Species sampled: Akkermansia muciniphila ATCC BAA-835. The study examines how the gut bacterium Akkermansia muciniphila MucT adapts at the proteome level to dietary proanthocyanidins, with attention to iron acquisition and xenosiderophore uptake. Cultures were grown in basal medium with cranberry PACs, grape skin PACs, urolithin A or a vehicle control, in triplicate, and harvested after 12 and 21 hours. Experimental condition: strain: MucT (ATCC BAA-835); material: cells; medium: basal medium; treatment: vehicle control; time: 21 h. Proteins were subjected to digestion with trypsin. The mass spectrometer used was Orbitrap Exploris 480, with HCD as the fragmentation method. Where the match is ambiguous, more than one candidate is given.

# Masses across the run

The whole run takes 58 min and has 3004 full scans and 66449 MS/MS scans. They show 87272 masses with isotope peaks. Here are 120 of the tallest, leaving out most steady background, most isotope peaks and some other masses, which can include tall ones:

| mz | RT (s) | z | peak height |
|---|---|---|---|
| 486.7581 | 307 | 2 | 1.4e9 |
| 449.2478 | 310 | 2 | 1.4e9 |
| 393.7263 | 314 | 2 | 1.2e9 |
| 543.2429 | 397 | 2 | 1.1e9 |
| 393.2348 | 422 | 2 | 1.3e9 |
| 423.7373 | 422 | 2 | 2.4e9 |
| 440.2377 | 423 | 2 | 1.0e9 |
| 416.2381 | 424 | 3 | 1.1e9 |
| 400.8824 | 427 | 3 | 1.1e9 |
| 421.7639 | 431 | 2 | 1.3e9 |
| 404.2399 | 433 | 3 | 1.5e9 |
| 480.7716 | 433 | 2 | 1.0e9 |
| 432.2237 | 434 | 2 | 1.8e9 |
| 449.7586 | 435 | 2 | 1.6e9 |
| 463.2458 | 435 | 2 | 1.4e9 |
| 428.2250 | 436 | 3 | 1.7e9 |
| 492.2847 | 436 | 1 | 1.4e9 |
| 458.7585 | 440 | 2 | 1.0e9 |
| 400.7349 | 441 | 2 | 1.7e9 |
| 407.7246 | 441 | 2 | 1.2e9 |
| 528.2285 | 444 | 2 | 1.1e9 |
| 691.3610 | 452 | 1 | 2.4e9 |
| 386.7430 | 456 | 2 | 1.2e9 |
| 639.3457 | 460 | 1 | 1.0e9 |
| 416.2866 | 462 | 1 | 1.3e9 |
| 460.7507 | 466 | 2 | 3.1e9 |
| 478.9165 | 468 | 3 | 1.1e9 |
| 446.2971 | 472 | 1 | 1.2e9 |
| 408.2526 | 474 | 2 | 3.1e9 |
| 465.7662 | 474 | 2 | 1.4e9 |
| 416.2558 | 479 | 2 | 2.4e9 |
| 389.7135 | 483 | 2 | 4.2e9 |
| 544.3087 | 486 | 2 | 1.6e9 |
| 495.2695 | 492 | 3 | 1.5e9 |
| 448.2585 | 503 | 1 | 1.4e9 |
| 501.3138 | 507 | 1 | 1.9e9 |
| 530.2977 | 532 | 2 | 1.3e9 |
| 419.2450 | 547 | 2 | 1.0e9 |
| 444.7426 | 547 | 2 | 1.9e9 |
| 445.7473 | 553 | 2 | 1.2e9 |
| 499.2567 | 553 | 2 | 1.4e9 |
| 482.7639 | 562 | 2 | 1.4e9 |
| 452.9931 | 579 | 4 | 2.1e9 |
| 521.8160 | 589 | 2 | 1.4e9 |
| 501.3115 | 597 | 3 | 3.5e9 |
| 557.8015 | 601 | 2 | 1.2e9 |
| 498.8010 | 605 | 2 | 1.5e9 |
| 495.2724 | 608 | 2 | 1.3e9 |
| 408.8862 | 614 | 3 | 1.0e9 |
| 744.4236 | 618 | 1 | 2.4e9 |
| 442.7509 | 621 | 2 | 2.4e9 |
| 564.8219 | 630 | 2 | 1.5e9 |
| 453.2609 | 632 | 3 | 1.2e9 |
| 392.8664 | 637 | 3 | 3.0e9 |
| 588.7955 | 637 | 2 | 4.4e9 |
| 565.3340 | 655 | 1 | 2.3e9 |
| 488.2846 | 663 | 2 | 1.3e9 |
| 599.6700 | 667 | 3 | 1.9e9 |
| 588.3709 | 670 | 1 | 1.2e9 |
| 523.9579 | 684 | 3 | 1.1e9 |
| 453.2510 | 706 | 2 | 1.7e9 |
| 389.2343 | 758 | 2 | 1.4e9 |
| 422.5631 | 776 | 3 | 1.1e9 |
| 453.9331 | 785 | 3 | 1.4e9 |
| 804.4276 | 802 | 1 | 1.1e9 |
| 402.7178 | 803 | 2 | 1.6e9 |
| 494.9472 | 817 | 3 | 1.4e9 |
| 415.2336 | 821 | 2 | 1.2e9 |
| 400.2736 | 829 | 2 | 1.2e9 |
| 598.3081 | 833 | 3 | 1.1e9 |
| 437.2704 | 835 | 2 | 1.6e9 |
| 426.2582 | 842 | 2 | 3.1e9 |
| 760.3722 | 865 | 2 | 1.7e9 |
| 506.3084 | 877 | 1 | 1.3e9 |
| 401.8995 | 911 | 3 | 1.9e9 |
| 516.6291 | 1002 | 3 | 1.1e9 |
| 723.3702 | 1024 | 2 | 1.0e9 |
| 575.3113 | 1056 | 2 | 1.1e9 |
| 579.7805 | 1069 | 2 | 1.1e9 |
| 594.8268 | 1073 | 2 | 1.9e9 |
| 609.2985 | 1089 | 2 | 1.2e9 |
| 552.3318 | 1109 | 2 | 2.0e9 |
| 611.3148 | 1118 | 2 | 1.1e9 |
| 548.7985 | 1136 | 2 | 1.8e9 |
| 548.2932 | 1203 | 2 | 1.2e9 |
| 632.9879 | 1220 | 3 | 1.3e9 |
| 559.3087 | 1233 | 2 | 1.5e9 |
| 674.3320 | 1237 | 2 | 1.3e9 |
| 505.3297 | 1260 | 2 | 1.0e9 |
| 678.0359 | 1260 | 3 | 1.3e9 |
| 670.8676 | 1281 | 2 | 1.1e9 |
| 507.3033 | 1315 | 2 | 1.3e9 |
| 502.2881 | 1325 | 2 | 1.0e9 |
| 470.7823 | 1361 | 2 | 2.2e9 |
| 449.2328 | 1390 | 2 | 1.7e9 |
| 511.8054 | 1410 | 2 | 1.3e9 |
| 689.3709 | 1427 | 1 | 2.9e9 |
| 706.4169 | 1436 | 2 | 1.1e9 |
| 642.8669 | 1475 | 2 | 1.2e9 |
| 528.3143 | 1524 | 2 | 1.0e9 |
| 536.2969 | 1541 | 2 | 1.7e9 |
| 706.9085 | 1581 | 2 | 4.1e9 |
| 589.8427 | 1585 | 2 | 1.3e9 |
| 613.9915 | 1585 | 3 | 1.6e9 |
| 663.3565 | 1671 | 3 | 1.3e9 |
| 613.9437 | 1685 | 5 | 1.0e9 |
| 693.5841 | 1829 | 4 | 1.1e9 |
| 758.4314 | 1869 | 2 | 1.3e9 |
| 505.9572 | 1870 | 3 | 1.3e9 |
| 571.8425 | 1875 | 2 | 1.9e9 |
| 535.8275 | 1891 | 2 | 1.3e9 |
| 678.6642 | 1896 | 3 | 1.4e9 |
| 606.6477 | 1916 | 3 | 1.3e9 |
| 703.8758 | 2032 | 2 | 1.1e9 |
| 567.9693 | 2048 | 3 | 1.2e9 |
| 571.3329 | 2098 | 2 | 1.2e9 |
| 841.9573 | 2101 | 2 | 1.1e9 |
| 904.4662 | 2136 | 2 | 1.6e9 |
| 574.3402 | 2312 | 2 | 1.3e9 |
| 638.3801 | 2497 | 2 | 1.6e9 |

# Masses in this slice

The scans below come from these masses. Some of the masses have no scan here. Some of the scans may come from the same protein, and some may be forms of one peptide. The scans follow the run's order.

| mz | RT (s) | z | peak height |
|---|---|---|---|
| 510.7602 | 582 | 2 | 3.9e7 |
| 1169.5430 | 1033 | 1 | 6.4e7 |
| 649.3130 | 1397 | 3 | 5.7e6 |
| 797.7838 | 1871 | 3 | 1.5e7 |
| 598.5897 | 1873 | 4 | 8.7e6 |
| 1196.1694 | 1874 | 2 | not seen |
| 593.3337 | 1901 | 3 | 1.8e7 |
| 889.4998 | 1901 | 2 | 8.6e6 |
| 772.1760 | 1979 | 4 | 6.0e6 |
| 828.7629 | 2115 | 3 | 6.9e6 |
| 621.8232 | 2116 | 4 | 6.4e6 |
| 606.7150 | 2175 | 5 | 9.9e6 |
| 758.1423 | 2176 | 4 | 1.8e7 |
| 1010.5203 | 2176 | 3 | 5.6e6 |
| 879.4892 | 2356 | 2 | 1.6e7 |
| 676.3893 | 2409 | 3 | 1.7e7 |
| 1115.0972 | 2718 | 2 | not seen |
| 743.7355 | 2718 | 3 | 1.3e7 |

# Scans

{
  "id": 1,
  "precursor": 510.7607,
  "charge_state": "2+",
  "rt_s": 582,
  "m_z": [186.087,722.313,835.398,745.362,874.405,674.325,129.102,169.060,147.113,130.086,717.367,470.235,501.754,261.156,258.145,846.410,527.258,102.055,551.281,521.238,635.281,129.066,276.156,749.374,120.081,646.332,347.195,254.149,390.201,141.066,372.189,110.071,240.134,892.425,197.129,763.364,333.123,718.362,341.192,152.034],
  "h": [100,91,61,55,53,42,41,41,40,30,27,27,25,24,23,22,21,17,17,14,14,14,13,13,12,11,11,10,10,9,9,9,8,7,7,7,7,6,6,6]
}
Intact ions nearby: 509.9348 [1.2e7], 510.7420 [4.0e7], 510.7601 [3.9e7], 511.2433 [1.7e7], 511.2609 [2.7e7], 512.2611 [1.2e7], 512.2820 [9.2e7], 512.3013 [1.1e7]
Fragment assignments: y1 = 147.113, y2 = 276.156, y3 = 347.195, y5 = 551.281, y7 = 763.364, b4 = 470.235, b5 = 527.258, b6 = 674.325, b7 = 745.362, b8 = 874.405, y1-18 = 129.102, y1-17 = 130.086, y2-18 = 258.145, a6 = 646.332, a7 = 717.367, a8 = 846.410, precursor-18(2+) = 501.754, E immonium = 102.055, F immonium = 120.081
Likeliest peptide: RTPDGFAEK
ID confidence: firm
Source protein: Nucleoside-diphosphate sugar epimerase (Amuc_0441, B2UNG7)
Probable co-eluting peptide: GQISNMENK [z=2] - b2 = 186.087, y2 = 261.156, y3 = 390.201, y4 = 521.238, y5 = 635.281, y6 = 722.313, y7 = 835.398

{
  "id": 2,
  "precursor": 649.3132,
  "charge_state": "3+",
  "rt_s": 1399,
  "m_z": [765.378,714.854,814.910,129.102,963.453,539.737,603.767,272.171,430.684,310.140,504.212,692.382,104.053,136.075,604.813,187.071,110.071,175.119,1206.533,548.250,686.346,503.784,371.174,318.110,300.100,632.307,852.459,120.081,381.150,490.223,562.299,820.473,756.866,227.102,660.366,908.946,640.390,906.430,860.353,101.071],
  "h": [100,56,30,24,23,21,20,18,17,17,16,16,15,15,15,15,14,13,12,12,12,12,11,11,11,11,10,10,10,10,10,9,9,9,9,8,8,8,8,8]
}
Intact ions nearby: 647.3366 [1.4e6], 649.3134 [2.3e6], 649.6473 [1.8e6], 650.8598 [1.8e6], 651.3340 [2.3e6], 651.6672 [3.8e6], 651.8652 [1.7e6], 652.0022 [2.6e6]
Fragment assignments: y1 = 175.119, y5 = 692.382, y6 = 820.473, y7(2+) = 503.784, y9(2+) = 604.813, y10(2+) = 686.346, y11(2+) = 714.854, y12(2+) = 765.378, y13(2+) = 814.910, y15(2+) = 908.946, b2 = 187.071, b3 = 318.110, y12-17(2+) = 756.866, b3-18 = 300.100, Q immonium = 101.071, M immonium = 104.053, F immonium = 120.081, Y immonium = 136.075
Likeliest peptide: EGMVTGYSDWKKQNFR
ID confidence: firm
Source protein: Nucleoside-diphosphate sugar epimerase (Amuc_0441, B2UNG7)

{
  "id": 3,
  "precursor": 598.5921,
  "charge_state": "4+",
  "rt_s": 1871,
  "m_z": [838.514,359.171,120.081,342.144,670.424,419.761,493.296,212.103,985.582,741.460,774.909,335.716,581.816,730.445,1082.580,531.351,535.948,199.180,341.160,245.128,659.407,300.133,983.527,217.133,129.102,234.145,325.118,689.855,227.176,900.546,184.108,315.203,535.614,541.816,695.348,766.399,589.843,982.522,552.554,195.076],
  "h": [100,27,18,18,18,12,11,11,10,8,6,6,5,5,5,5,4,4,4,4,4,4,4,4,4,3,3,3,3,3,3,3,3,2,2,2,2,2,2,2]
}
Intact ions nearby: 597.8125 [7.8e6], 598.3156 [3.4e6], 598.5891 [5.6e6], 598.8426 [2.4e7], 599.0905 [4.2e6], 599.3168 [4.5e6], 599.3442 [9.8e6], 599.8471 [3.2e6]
Fragment assignments: y2 = 234.145, y5 = 531.351, y6 = 659.407, y7 = 730.445, y9 = 900.546, b2 = 227.176, b13(2+) = 689.855, b15(2+) = 774.909, y1-18 = 129.102, b15-17(2+) = 766.399, a2 = 199.180
Likeliest peptide: ILSDGKQGHLNQSLGLAQALISK
ID confidence: good
Source protein: Nucleoside-diphosphate sugar epimerase (Amuc_0441, B2UNG7)

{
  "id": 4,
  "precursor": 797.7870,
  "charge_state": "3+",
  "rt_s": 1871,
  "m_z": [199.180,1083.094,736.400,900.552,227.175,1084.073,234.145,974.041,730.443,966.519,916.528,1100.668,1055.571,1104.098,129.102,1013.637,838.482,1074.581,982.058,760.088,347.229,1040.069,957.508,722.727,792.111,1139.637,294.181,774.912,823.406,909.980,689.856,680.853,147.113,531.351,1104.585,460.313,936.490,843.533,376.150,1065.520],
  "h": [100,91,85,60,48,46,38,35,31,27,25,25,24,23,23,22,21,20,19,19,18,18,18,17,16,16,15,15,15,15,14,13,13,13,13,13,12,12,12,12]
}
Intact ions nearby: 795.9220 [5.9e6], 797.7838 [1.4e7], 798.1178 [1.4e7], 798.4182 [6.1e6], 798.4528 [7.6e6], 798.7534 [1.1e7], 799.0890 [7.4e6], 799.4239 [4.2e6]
The same neutral mass as scan 3, in a different charge state and at about the same time. The peaks in common include scan 3's b2, b13(2+), b15(2+), y2, y5, y7 and y9.
Fragment assignments: y1 = 147.113, y2 = 234.145, y3 = 347.229, y4 = 460.313, y5 = 531.351, y7 = 730.443, y8 = 843.533, y9 = 900.552, y10 = 1013.637, y11 = 1100.668, y19(2+) = 982.058, y21(2+) = 1083.094, y22(2+) = 1139.637, y22(3+) = 760.088, b2 = 227.175, b9 = 936.490, b13(2+) = 689.856, b15(2+) = 774.912, b19(2+) = 966.519, y1-18 = 129.102, y21-17(2+) = 1074.581, b13-18(2+) = 680.853, b19-18(2+) = 957.508, a2 = 199.180, precursor-17(3+) = 792.111
Likeliest peptide: ILSDGKQGHLNQSLGLAQALISK
ID confidence: firm
Source protein: Nucleoside-diphosphate sugar epimerase (Amuc_0441, B2UNG7)

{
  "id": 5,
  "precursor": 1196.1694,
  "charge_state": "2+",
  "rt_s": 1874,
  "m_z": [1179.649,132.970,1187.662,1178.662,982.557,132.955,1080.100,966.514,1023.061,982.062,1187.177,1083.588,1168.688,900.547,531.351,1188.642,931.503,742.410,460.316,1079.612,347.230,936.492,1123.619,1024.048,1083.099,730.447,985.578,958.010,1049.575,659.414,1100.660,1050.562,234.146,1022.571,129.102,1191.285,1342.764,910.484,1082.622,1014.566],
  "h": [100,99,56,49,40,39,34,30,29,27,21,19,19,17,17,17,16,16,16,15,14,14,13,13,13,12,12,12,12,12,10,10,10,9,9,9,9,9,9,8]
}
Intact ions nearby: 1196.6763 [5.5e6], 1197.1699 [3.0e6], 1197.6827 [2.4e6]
The same neutral mass as scan 4, in a different charge state and at about the same time. Shared peaks include that scan's y3, y4, y5, y7, y9, y11, y19(2+) and y21(2+).
Fragment assignments: y2 = 234.146, y3 = 347.230, y4 = 460.316, y5 = 531.351, y6 = 659.414, y7 = 730.447, y9 = 900.547, y11 = 1100.660, y13 = 1342.764, y19(2+) = 982.062, y21(2+) = 1083.099, b7 = 742.410, b9 = 936.492, b10 = 1049.575, b19(2+) = 966.514, b20(2+) = 1023.061, b21(2+) = 1079.612, y1-18 = 129.102, b19-17(2+) = 958.010, b20-17(2+) = 1014.566, precursor-18(2+) = 1187.177, precursor-17(2+) = 1187.662, y19(2+) 13C = 982.557
Likeliest peptide: ILSDGKQGHLNQSLGLAQALISK
ID confidence: firm
Source protein: Nucleoside-diphosphate sugar epimerase (Amuc_0441, B2UNG7)

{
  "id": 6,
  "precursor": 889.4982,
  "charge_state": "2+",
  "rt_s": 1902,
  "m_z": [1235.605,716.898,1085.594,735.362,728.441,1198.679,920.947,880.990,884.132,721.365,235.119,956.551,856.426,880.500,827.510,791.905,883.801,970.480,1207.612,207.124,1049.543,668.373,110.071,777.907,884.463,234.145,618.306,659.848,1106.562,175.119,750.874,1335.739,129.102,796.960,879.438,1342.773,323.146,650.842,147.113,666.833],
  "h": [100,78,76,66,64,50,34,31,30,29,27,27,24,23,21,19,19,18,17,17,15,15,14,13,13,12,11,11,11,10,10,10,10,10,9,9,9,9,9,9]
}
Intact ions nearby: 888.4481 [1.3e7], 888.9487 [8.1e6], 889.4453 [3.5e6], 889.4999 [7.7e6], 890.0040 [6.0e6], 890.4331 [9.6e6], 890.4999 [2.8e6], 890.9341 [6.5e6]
Relative to scan 5, the neutral mass is about 613.34 Da lighter. Recurring here: that scan's y2 and y13. Moved by the same mass, divided by the ion's charge: that scan's b9 to 323.146 (b3 here), b19(2+) to 659.848 (b13(2+) here).
Fragment assignments: y1 = 147.113, y2 = 234.145, y13 = 1342.773, y15(2+) = 796.960, b3 = 323.146, b13(2+) = 659.848, y1-18 = 129.102, b13-18(2+) = 650.842, precursor-18(2+) = 880.500, precursor-17(2+) = 880.990, H immonium = 110.071
Likeliest peptide: QGHLNQSLGLAQALISK
ID confidence: good
Source protein: Nucleoside-diphosphate sugar epimerase (Amuc_0441, B2UNG7)

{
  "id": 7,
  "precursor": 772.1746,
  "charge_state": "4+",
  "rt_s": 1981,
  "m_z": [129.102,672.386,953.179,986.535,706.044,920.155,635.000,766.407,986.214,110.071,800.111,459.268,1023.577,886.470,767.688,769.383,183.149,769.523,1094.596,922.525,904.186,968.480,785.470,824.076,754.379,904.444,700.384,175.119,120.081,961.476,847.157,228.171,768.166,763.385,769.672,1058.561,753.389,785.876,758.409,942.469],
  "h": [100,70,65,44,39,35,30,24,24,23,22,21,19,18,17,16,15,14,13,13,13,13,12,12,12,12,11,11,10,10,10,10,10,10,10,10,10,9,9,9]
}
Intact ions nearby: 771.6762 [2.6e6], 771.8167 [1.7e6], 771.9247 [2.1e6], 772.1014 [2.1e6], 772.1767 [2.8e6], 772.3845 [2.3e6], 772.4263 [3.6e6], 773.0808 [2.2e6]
Fragment assignments: y1 = 175.119, y6 = 672.386, y7 = 785.470, y8 = 922.525, y9 = 1023.577, y22(3+) = 800.111, y25(3+) = 886.470, y26(3+) = 920.155, y27(3+) = 953.179, b2 = 228.171, H immonium = 110.071, F immonium = 120.081
Likeliest peptide: KVVTGSDIPRPDLFISAGHATHIPLICAR as its M+1 isotope
ID confidence: good
Source protein: Nucleoside-diphosphate sugar epimerase (Amuc_0441, B2UNG7)

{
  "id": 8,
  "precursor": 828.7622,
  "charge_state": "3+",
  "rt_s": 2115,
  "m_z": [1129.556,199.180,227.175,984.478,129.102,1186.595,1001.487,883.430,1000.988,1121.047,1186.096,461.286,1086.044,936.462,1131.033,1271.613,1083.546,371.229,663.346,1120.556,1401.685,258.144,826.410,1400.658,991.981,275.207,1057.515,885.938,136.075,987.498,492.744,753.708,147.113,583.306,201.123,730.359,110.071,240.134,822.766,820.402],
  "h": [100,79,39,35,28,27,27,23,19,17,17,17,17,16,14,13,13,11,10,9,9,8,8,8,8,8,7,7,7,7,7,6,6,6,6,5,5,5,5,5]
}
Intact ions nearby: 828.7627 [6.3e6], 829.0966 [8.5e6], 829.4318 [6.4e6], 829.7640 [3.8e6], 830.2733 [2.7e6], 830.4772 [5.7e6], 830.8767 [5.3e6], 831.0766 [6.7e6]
Fragment assignments: y1 = 147.113, y2 = 275.207, y3 = 461.286, y5 = 663.346, y6 = 826.410, y7 = 883.430, y8 = 984.478, y8(2+) = 492.744, y9 = 1083.546, y11 = 1271.613, y12 = 1400.658, y15(2+) = 885.938, y16(2+) = 936.462, y17(2+) = 1000.988, y19(2+) = 1086.044, y20(2+) = 1129.556, y21(2+) = 1186.096, b2 = 227.175, b4 = 371.229, y1-18 = 129.102, y17-18(2+) = 991.981, y20-18(2+) = 1120.556, y20-17(2+) = 1121.047, a2 = 199.180, LS internal = 201.123, EK-18 internal = 240.134, EK internal = 258.144, Y immonium = 136.075, y17(2+) 13C = 1001.487, y21(2+) 13C = 1186.595
Likeliest peptide: ILSGLETLEKEGMVTGYSDWKK
ID confidence: firm
Source protein: Nucleoside-diphosphate sugar epimerase (Amuc_0441, B2UNG7)

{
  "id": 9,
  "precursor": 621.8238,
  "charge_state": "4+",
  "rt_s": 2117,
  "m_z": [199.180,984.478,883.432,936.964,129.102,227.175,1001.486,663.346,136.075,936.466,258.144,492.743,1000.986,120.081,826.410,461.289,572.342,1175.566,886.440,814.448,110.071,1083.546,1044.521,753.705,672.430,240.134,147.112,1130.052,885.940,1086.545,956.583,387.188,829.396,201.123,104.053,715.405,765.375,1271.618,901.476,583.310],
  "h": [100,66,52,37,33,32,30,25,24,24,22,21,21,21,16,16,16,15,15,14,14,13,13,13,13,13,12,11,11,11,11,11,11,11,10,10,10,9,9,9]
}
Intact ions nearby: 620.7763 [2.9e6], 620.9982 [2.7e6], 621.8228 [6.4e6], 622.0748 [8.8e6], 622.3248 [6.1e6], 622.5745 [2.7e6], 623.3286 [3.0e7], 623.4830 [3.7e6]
The same neutral mass as scan 8, in a different charge state and at about the same time. The peaks in common include that scan's y7, y8, y8(2+), y9, y11, y15(2+), y16(2+) and y17(2+).
Fragment assignments: y1 = 147.112, y3 = 461.289, y5 = 663.346, y6 = 826.410, y7 = 883.432, y8 = 984.478, y8(2+) = 492.743, y9 = 1083.546, y11 = 1271.618, y14(2+) = 829.396, y15(2+) = 885.940, y16(2+) = 936.466, y17(2+) = 1000.986, b2 = 227.175, y1-18 = 129.102, a2 = 199.180, LS internal = 201.123, EK-18 internal = 240.134, EK internal = 258.144, EKE internal = 387.188, M immonium = 104.053, Y immonium = 136.075, y15(2+) 13C = 886.440, y16(2+) 13C = 936.964, y17(2+) 13C = 1001.486
Likeliest peptide: ILSGLETLEKEGMVTGYSDWKK
ID confidence: firm
Source protein: Nucleoside-diphosphate sugar epimerase (Amuc_0441, B2UNG7)

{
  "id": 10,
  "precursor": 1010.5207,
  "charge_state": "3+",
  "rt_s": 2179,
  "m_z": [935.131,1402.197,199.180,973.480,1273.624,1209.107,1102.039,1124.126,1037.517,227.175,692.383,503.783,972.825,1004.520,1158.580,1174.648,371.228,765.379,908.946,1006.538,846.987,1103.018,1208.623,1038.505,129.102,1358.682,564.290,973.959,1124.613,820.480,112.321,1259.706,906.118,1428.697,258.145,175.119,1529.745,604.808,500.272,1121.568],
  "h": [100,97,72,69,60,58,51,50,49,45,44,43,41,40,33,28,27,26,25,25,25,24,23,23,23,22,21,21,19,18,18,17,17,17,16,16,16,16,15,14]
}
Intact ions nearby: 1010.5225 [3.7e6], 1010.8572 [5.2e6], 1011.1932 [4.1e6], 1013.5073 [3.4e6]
Relative to scan 9, this peptide measures about 545.27 Da heavier. Shared peaks include scan 9's b2. Shifted by that mass, divided by the ion's charge: that scan's y1 to 692.383 (y5 here), y5 to 1208.623 (y9 here), y7 to 1428.697 (y11 here), y8 to 1529.745 (y12 here), y8(2+) to 765.379 (y12(2+) here).
Fragment assignments: y1 = 175.119, y4 = 564.290, y5 = 692.383, y6 = 820.480, y7 = 1006.538, y7(2+) = 503.783, y8 = 1121.568, y9 = 1208.623, y9(2+) = 604.808, y11 = 1428.697, y12 = 1529.745, y12(2+) = 765.379, y15(2+) = 908.946, y16(2+) = 973.480, y17(2+) = 1037.517, y18(2+) = 1102.039, y19(2+) = 1158.580, y20(2+) = 1209.107, y21(2+) = 1273.624, y23(2+) = 1358.682, y23(3+) = 906.118, y24(2+) = 1402.197, y24(3+) = 935.131, y25(3+) = 972.825, b2 = 227.175, b4 = 371.228, a2 = 199.180, precursor-18(3+) = 1004.520, EK internal = 258.145, LEKE internal = 500.272
Likeliest peptide: ILSGLETLEKEGMVTGYSDWKKQNFR
ID confidence: firm
Source protein: Nucleoside-diphosphate sugar epimerase (Amuc_0441, B2UNG7)

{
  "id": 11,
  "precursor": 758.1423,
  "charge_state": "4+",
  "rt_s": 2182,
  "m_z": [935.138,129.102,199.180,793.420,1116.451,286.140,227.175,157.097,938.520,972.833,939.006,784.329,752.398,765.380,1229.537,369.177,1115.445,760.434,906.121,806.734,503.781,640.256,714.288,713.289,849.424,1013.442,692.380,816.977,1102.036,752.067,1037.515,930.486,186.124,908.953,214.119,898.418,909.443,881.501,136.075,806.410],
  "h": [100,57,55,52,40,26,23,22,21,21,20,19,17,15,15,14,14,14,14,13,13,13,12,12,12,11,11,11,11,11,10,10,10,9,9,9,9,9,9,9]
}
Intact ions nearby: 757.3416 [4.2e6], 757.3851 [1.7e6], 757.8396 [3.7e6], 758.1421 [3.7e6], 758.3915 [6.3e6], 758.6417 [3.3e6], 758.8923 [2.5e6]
The same neutral mass as scan 10, at another charge and at about the same time. Recurring here: scan 10's y7(2+), y12(2+), y15(2+), y17(2+), y18(2+), y23(3+), y24(3+) and y25(3+).
Fragment assignments: y5 = 692.380, y7(2+) = 503.781, y12(2+) = 765.380, y15(2+) = 908.953, y17(2+) = 1037.515, y18(2+) = 1102.036, y20(3+) = 806.410, y21(3+) = 849.424, y23(3+) = 906.121, y24(3+) = 935.138, y25(3+) = 972.833, b2 = 227.175, b9-18 = 938.520, a2 = 199.180, Y immonium = 136.075
Likeliest peptide: ILSGLETLEKEGMVTGYSDWKKQNFR
ID confidence: good
Source protein: Nucleoside-diphosphate sugar epimerase (Amuc_0441, B2UNG7)

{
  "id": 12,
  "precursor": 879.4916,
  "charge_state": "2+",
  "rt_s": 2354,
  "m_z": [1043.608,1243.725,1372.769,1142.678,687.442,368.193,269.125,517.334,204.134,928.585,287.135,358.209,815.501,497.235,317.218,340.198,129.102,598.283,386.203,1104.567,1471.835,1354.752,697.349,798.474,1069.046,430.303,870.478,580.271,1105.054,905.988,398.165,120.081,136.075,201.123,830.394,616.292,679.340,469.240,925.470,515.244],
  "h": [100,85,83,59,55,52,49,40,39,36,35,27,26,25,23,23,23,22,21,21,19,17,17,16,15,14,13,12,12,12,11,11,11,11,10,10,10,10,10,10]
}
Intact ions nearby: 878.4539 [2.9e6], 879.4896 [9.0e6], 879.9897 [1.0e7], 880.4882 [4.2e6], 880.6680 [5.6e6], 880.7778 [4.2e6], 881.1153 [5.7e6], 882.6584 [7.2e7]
Fragment assignments: y2 = 204.134, y3 = 317.218, y4 = 430.303, y5 = 517.334, y7 = 687.442, y8 = 815.501, y9 = 928.585, y10 = 1043.608, y11 = 1142.678, y12 = 1243.725, y13 = 1372.769, y14 = 1471.835, b4 = 287.135, b5 = 386.203, b6 = 515.244, b7 = 616.292, b9 = 830.394, y1-18 = 129.102, y8-17 = 798.474, y13-18 = 1354.752, b4-18 = 269.125, b5-18 = 368.193, b6-18 = 497.235, b7-18 = 598.283, b8-18 = 697.349, b10-18 = 925.470, a5 = 358.209, precursor-18(2+) = 870.478, TV internal = 201.123
Likeliest peptide: AGGTVETVDLQGLSLLGK
ID confidence: good
Source protein: Nucleoside-diphosphate sugar epimerase (Amuc_0441, B2UNG7)

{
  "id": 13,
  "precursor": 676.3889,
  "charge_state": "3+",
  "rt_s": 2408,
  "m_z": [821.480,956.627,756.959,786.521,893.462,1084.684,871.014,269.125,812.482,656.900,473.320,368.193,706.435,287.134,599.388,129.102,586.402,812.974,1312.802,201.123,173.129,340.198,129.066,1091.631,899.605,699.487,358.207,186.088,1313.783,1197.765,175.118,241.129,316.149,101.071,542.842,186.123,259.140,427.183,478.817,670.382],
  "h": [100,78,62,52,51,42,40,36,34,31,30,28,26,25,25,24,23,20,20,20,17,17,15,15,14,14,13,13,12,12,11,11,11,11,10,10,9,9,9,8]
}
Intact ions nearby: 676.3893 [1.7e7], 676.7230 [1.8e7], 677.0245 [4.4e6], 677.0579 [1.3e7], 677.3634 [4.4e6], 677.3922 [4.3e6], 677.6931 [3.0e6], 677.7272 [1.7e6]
Relative to scan 12, the neutral mass is about 269.18 Da heavier. The peaks in common include scan 12's b4. Shifted by that mass: that scan's y2 to 473.320 (y4 here), y3 to 586.402 (y5 here), y4 to 699.487 (y6 here), y5 to 786.521 (y7 here), y7 to 956.627 (y9 here).
Fragment assignments: y1 = 175.118, y4 = 473.320, y5 = 586.402, y6 = 699.487, y7 = 786.521, y8 = 899.605, y9 = 956.627, y9(2+) = 478.817, y10 = 1084.684, y10(2+) = 542.842, y11 = 1197.765, y11(2+) = 599.388, y12 = 1312.802, y12(2+) = 656.900, y13(2+) = 706.435, y14(2+) = 756.959, y15(2+) = 821.480, y16(2+) = 871.014, b2 = 129.066, b3 = 186.088, b4 = 287.134, y15-18(2+) = 812.482, y15-17(2+) = 812.974, b4-18 = 269.125, b5-18 = 368.193, a2 = 101.071, a4 = 259.140, precursor-18(3+) = 670.382, TV-28 internal = 173.129, GK internal = 186.123, TV internal = 201.123, TVD internal = 316.149
Likeliest peptide: AGGTVETVDLQGLSLLGKIR
ID confidence: firm
Source protein: Nucleoside-diphosphate sugar epimerase (Amuc_0441, B2UNG7)

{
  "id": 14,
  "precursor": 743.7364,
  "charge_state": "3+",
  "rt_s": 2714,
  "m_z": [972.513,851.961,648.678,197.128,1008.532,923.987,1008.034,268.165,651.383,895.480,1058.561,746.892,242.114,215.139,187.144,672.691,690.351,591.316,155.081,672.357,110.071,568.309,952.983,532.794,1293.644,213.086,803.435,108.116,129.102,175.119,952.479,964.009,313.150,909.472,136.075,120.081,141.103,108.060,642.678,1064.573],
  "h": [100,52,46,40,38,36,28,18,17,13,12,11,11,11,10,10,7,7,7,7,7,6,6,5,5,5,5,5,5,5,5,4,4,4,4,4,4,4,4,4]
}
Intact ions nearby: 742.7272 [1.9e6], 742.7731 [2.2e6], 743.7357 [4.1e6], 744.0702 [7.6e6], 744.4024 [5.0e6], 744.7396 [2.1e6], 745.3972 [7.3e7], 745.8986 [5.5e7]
Fragment assignments: y1 = 175.119, y5 = 651.383, y9(2+) = 532.794, y12(2+) = 690.351, y13(2+) = 746.892, y14(2+) = 803.435, y15(2+) = 851.961, y16(2+) = 895.480, y17(2+) = 923.987, y18(2+) = 972.513, y18(3+) = 648.678, y19(2+) = 1008.034, y19(3+) = 672.357, y20(2+) = 1058.561, b2 = 215.139, y18-17(2+) = 964.009, b2-18 = 197.128, b3-18 = 268.165, a2 = 187.144, PG internal = 155.081, PGS internal = 242.114, APGS internal = 313.150, Y immonium = 136.075, y19(3+) 13C = 672.691, y19(2+) 13C = 1008.532
Likeliest peptide: LTAPGSPLLEADRAADYILSR
ID confidence: firm
Source protein: Nucleoside-diphosphate sugar epimerase (Amuc_0441, B2UNG7)

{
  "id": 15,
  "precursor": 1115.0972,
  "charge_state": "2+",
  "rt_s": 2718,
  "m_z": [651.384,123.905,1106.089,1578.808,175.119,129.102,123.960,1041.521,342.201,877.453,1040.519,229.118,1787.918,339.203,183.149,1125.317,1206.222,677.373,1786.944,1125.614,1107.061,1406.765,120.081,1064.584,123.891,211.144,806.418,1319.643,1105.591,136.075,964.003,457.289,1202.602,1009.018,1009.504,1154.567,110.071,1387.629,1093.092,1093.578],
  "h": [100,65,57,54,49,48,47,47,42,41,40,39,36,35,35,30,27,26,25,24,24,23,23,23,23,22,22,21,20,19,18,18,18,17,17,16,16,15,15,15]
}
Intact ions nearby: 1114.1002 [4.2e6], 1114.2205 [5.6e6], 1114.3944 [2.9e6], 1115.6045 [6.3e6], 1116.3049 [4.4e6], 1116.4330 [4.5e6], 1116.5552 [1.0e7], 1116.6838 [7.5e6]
Fragment assignments: y1 = 175.119, y5 = 651.384, y9 = 1064.584, b16 = 1578.808, y18-17(2+) = 964.003, precursor-18(2+) = 1106.089, Y immonium = 136.075
Likeliest peptide: LTAPGSPLLEADRAADYILSR
ID confidence: tentative
Source protein: Nucleoside-diphosphate sugar epimerase (Amuc_0441, B2UNG7), if the peptide is right

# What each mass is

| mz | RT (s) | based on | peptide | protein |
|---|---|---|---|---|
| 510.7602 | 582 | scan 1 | RTPDGFAEK | Nucleoside-diphosphate sugar epimerase (B2UNG7) |
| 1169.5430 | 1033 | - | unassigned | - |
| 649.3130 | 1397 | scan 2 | EGMVTGYSDWKKQNFR | Nucleoside-diphosphate sugar epimerase (B2UNG7) |
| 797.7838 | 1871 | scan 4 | ILSDGKQGHLNQSLGLAQALISK | Nucleoside-diphosphate sugar epimerase (B2UNG7) |
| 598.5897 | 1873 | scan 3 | ILSDGKQGHLNQSLGLAQALISK | Nucleoside-diphosphate sugar epimerase (B2UNG7) |
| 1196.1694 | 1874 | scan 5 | ILSDGKQGHLNQSLGLAQALISK | Nucleoside-diphosphate sugar epimerase (B2UNG7) |
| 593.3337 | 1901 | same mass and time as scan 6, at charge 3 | QGHLNQSLGLAQALISK | Nucleoside-diphosphate sugar epimerase (B2UNG7) |
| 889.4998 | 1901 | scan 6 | QGHLNQSLGLAQALISK | Nucleoside-diphosphate sugar epimerase (B2UNG7) |
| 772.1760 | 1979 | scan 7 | KVVTGSDIPRPDLFISAGHATHIPLICAR as its M+1 isotope | Nucleoside-diphosphate sugar epimerase (B2UNG7) |
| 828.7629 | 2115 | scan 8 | ILSGLETLEKEGMVTGYSDWKK | Nucleoside-diphosphate sugar epimerase (B2UNG7) |
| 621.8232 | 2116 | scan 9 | ILSGLETLEKEGMVTGYSDWKK | Nucleoside-diphosphate sugar epimerase (B2UNG7) |
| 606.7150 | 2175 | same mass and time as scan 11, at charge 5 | ILSGLETLEKEGMVTGYSDWKKQNFR | Nucleoside-diphosphate sugar epimerase (B2UNG7) |
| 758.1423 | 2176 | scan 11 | ILSGLETLEKEGMVTGYSDWKKQNFR | Nucleoside-diphosphate sugar epimerase (B2UNG7) |
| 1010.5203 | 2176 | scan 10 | ILSGLETLEKEGMVTGYSDWKKQNFR | Nucleoside-diphosphate sugar epimerase (B2UNG7) |
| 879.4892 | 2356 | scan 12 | AGGTVETVDLQGLSLLGK | Nucleoside-diphosphate sugar epimerase (B2UNG7) |
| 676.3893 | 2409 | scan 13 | AGGTVETVDLQGLSLLGKIR | Nucleoside-diphosphate sugar epimerase (B2UNG7) |
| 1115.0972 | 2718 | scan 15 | LTAPGSPLLEADRAADYILSR (uncertain) | Nucleoside-diphosphate sugar epimerase (B2UNG7), if the peptide is right |
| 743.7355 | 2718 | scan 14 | LTAPGSPLLEADRAADYILSR | Nucleoside-diphosphate sugar epimerase (B2UNG7) |

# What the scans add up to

- Scans 1, 2, 3, 4, 5, 6, 7, 8, 9, 10, 11, 12, 13 and 14: 10 peptides of Nucleoside-diphosphate sugar epimerase (Amuc_0441, B2UNG7). These scans cover residues 5-76, 178-186 and 253-299 of its 307 residues. Scan 15 may belong here too.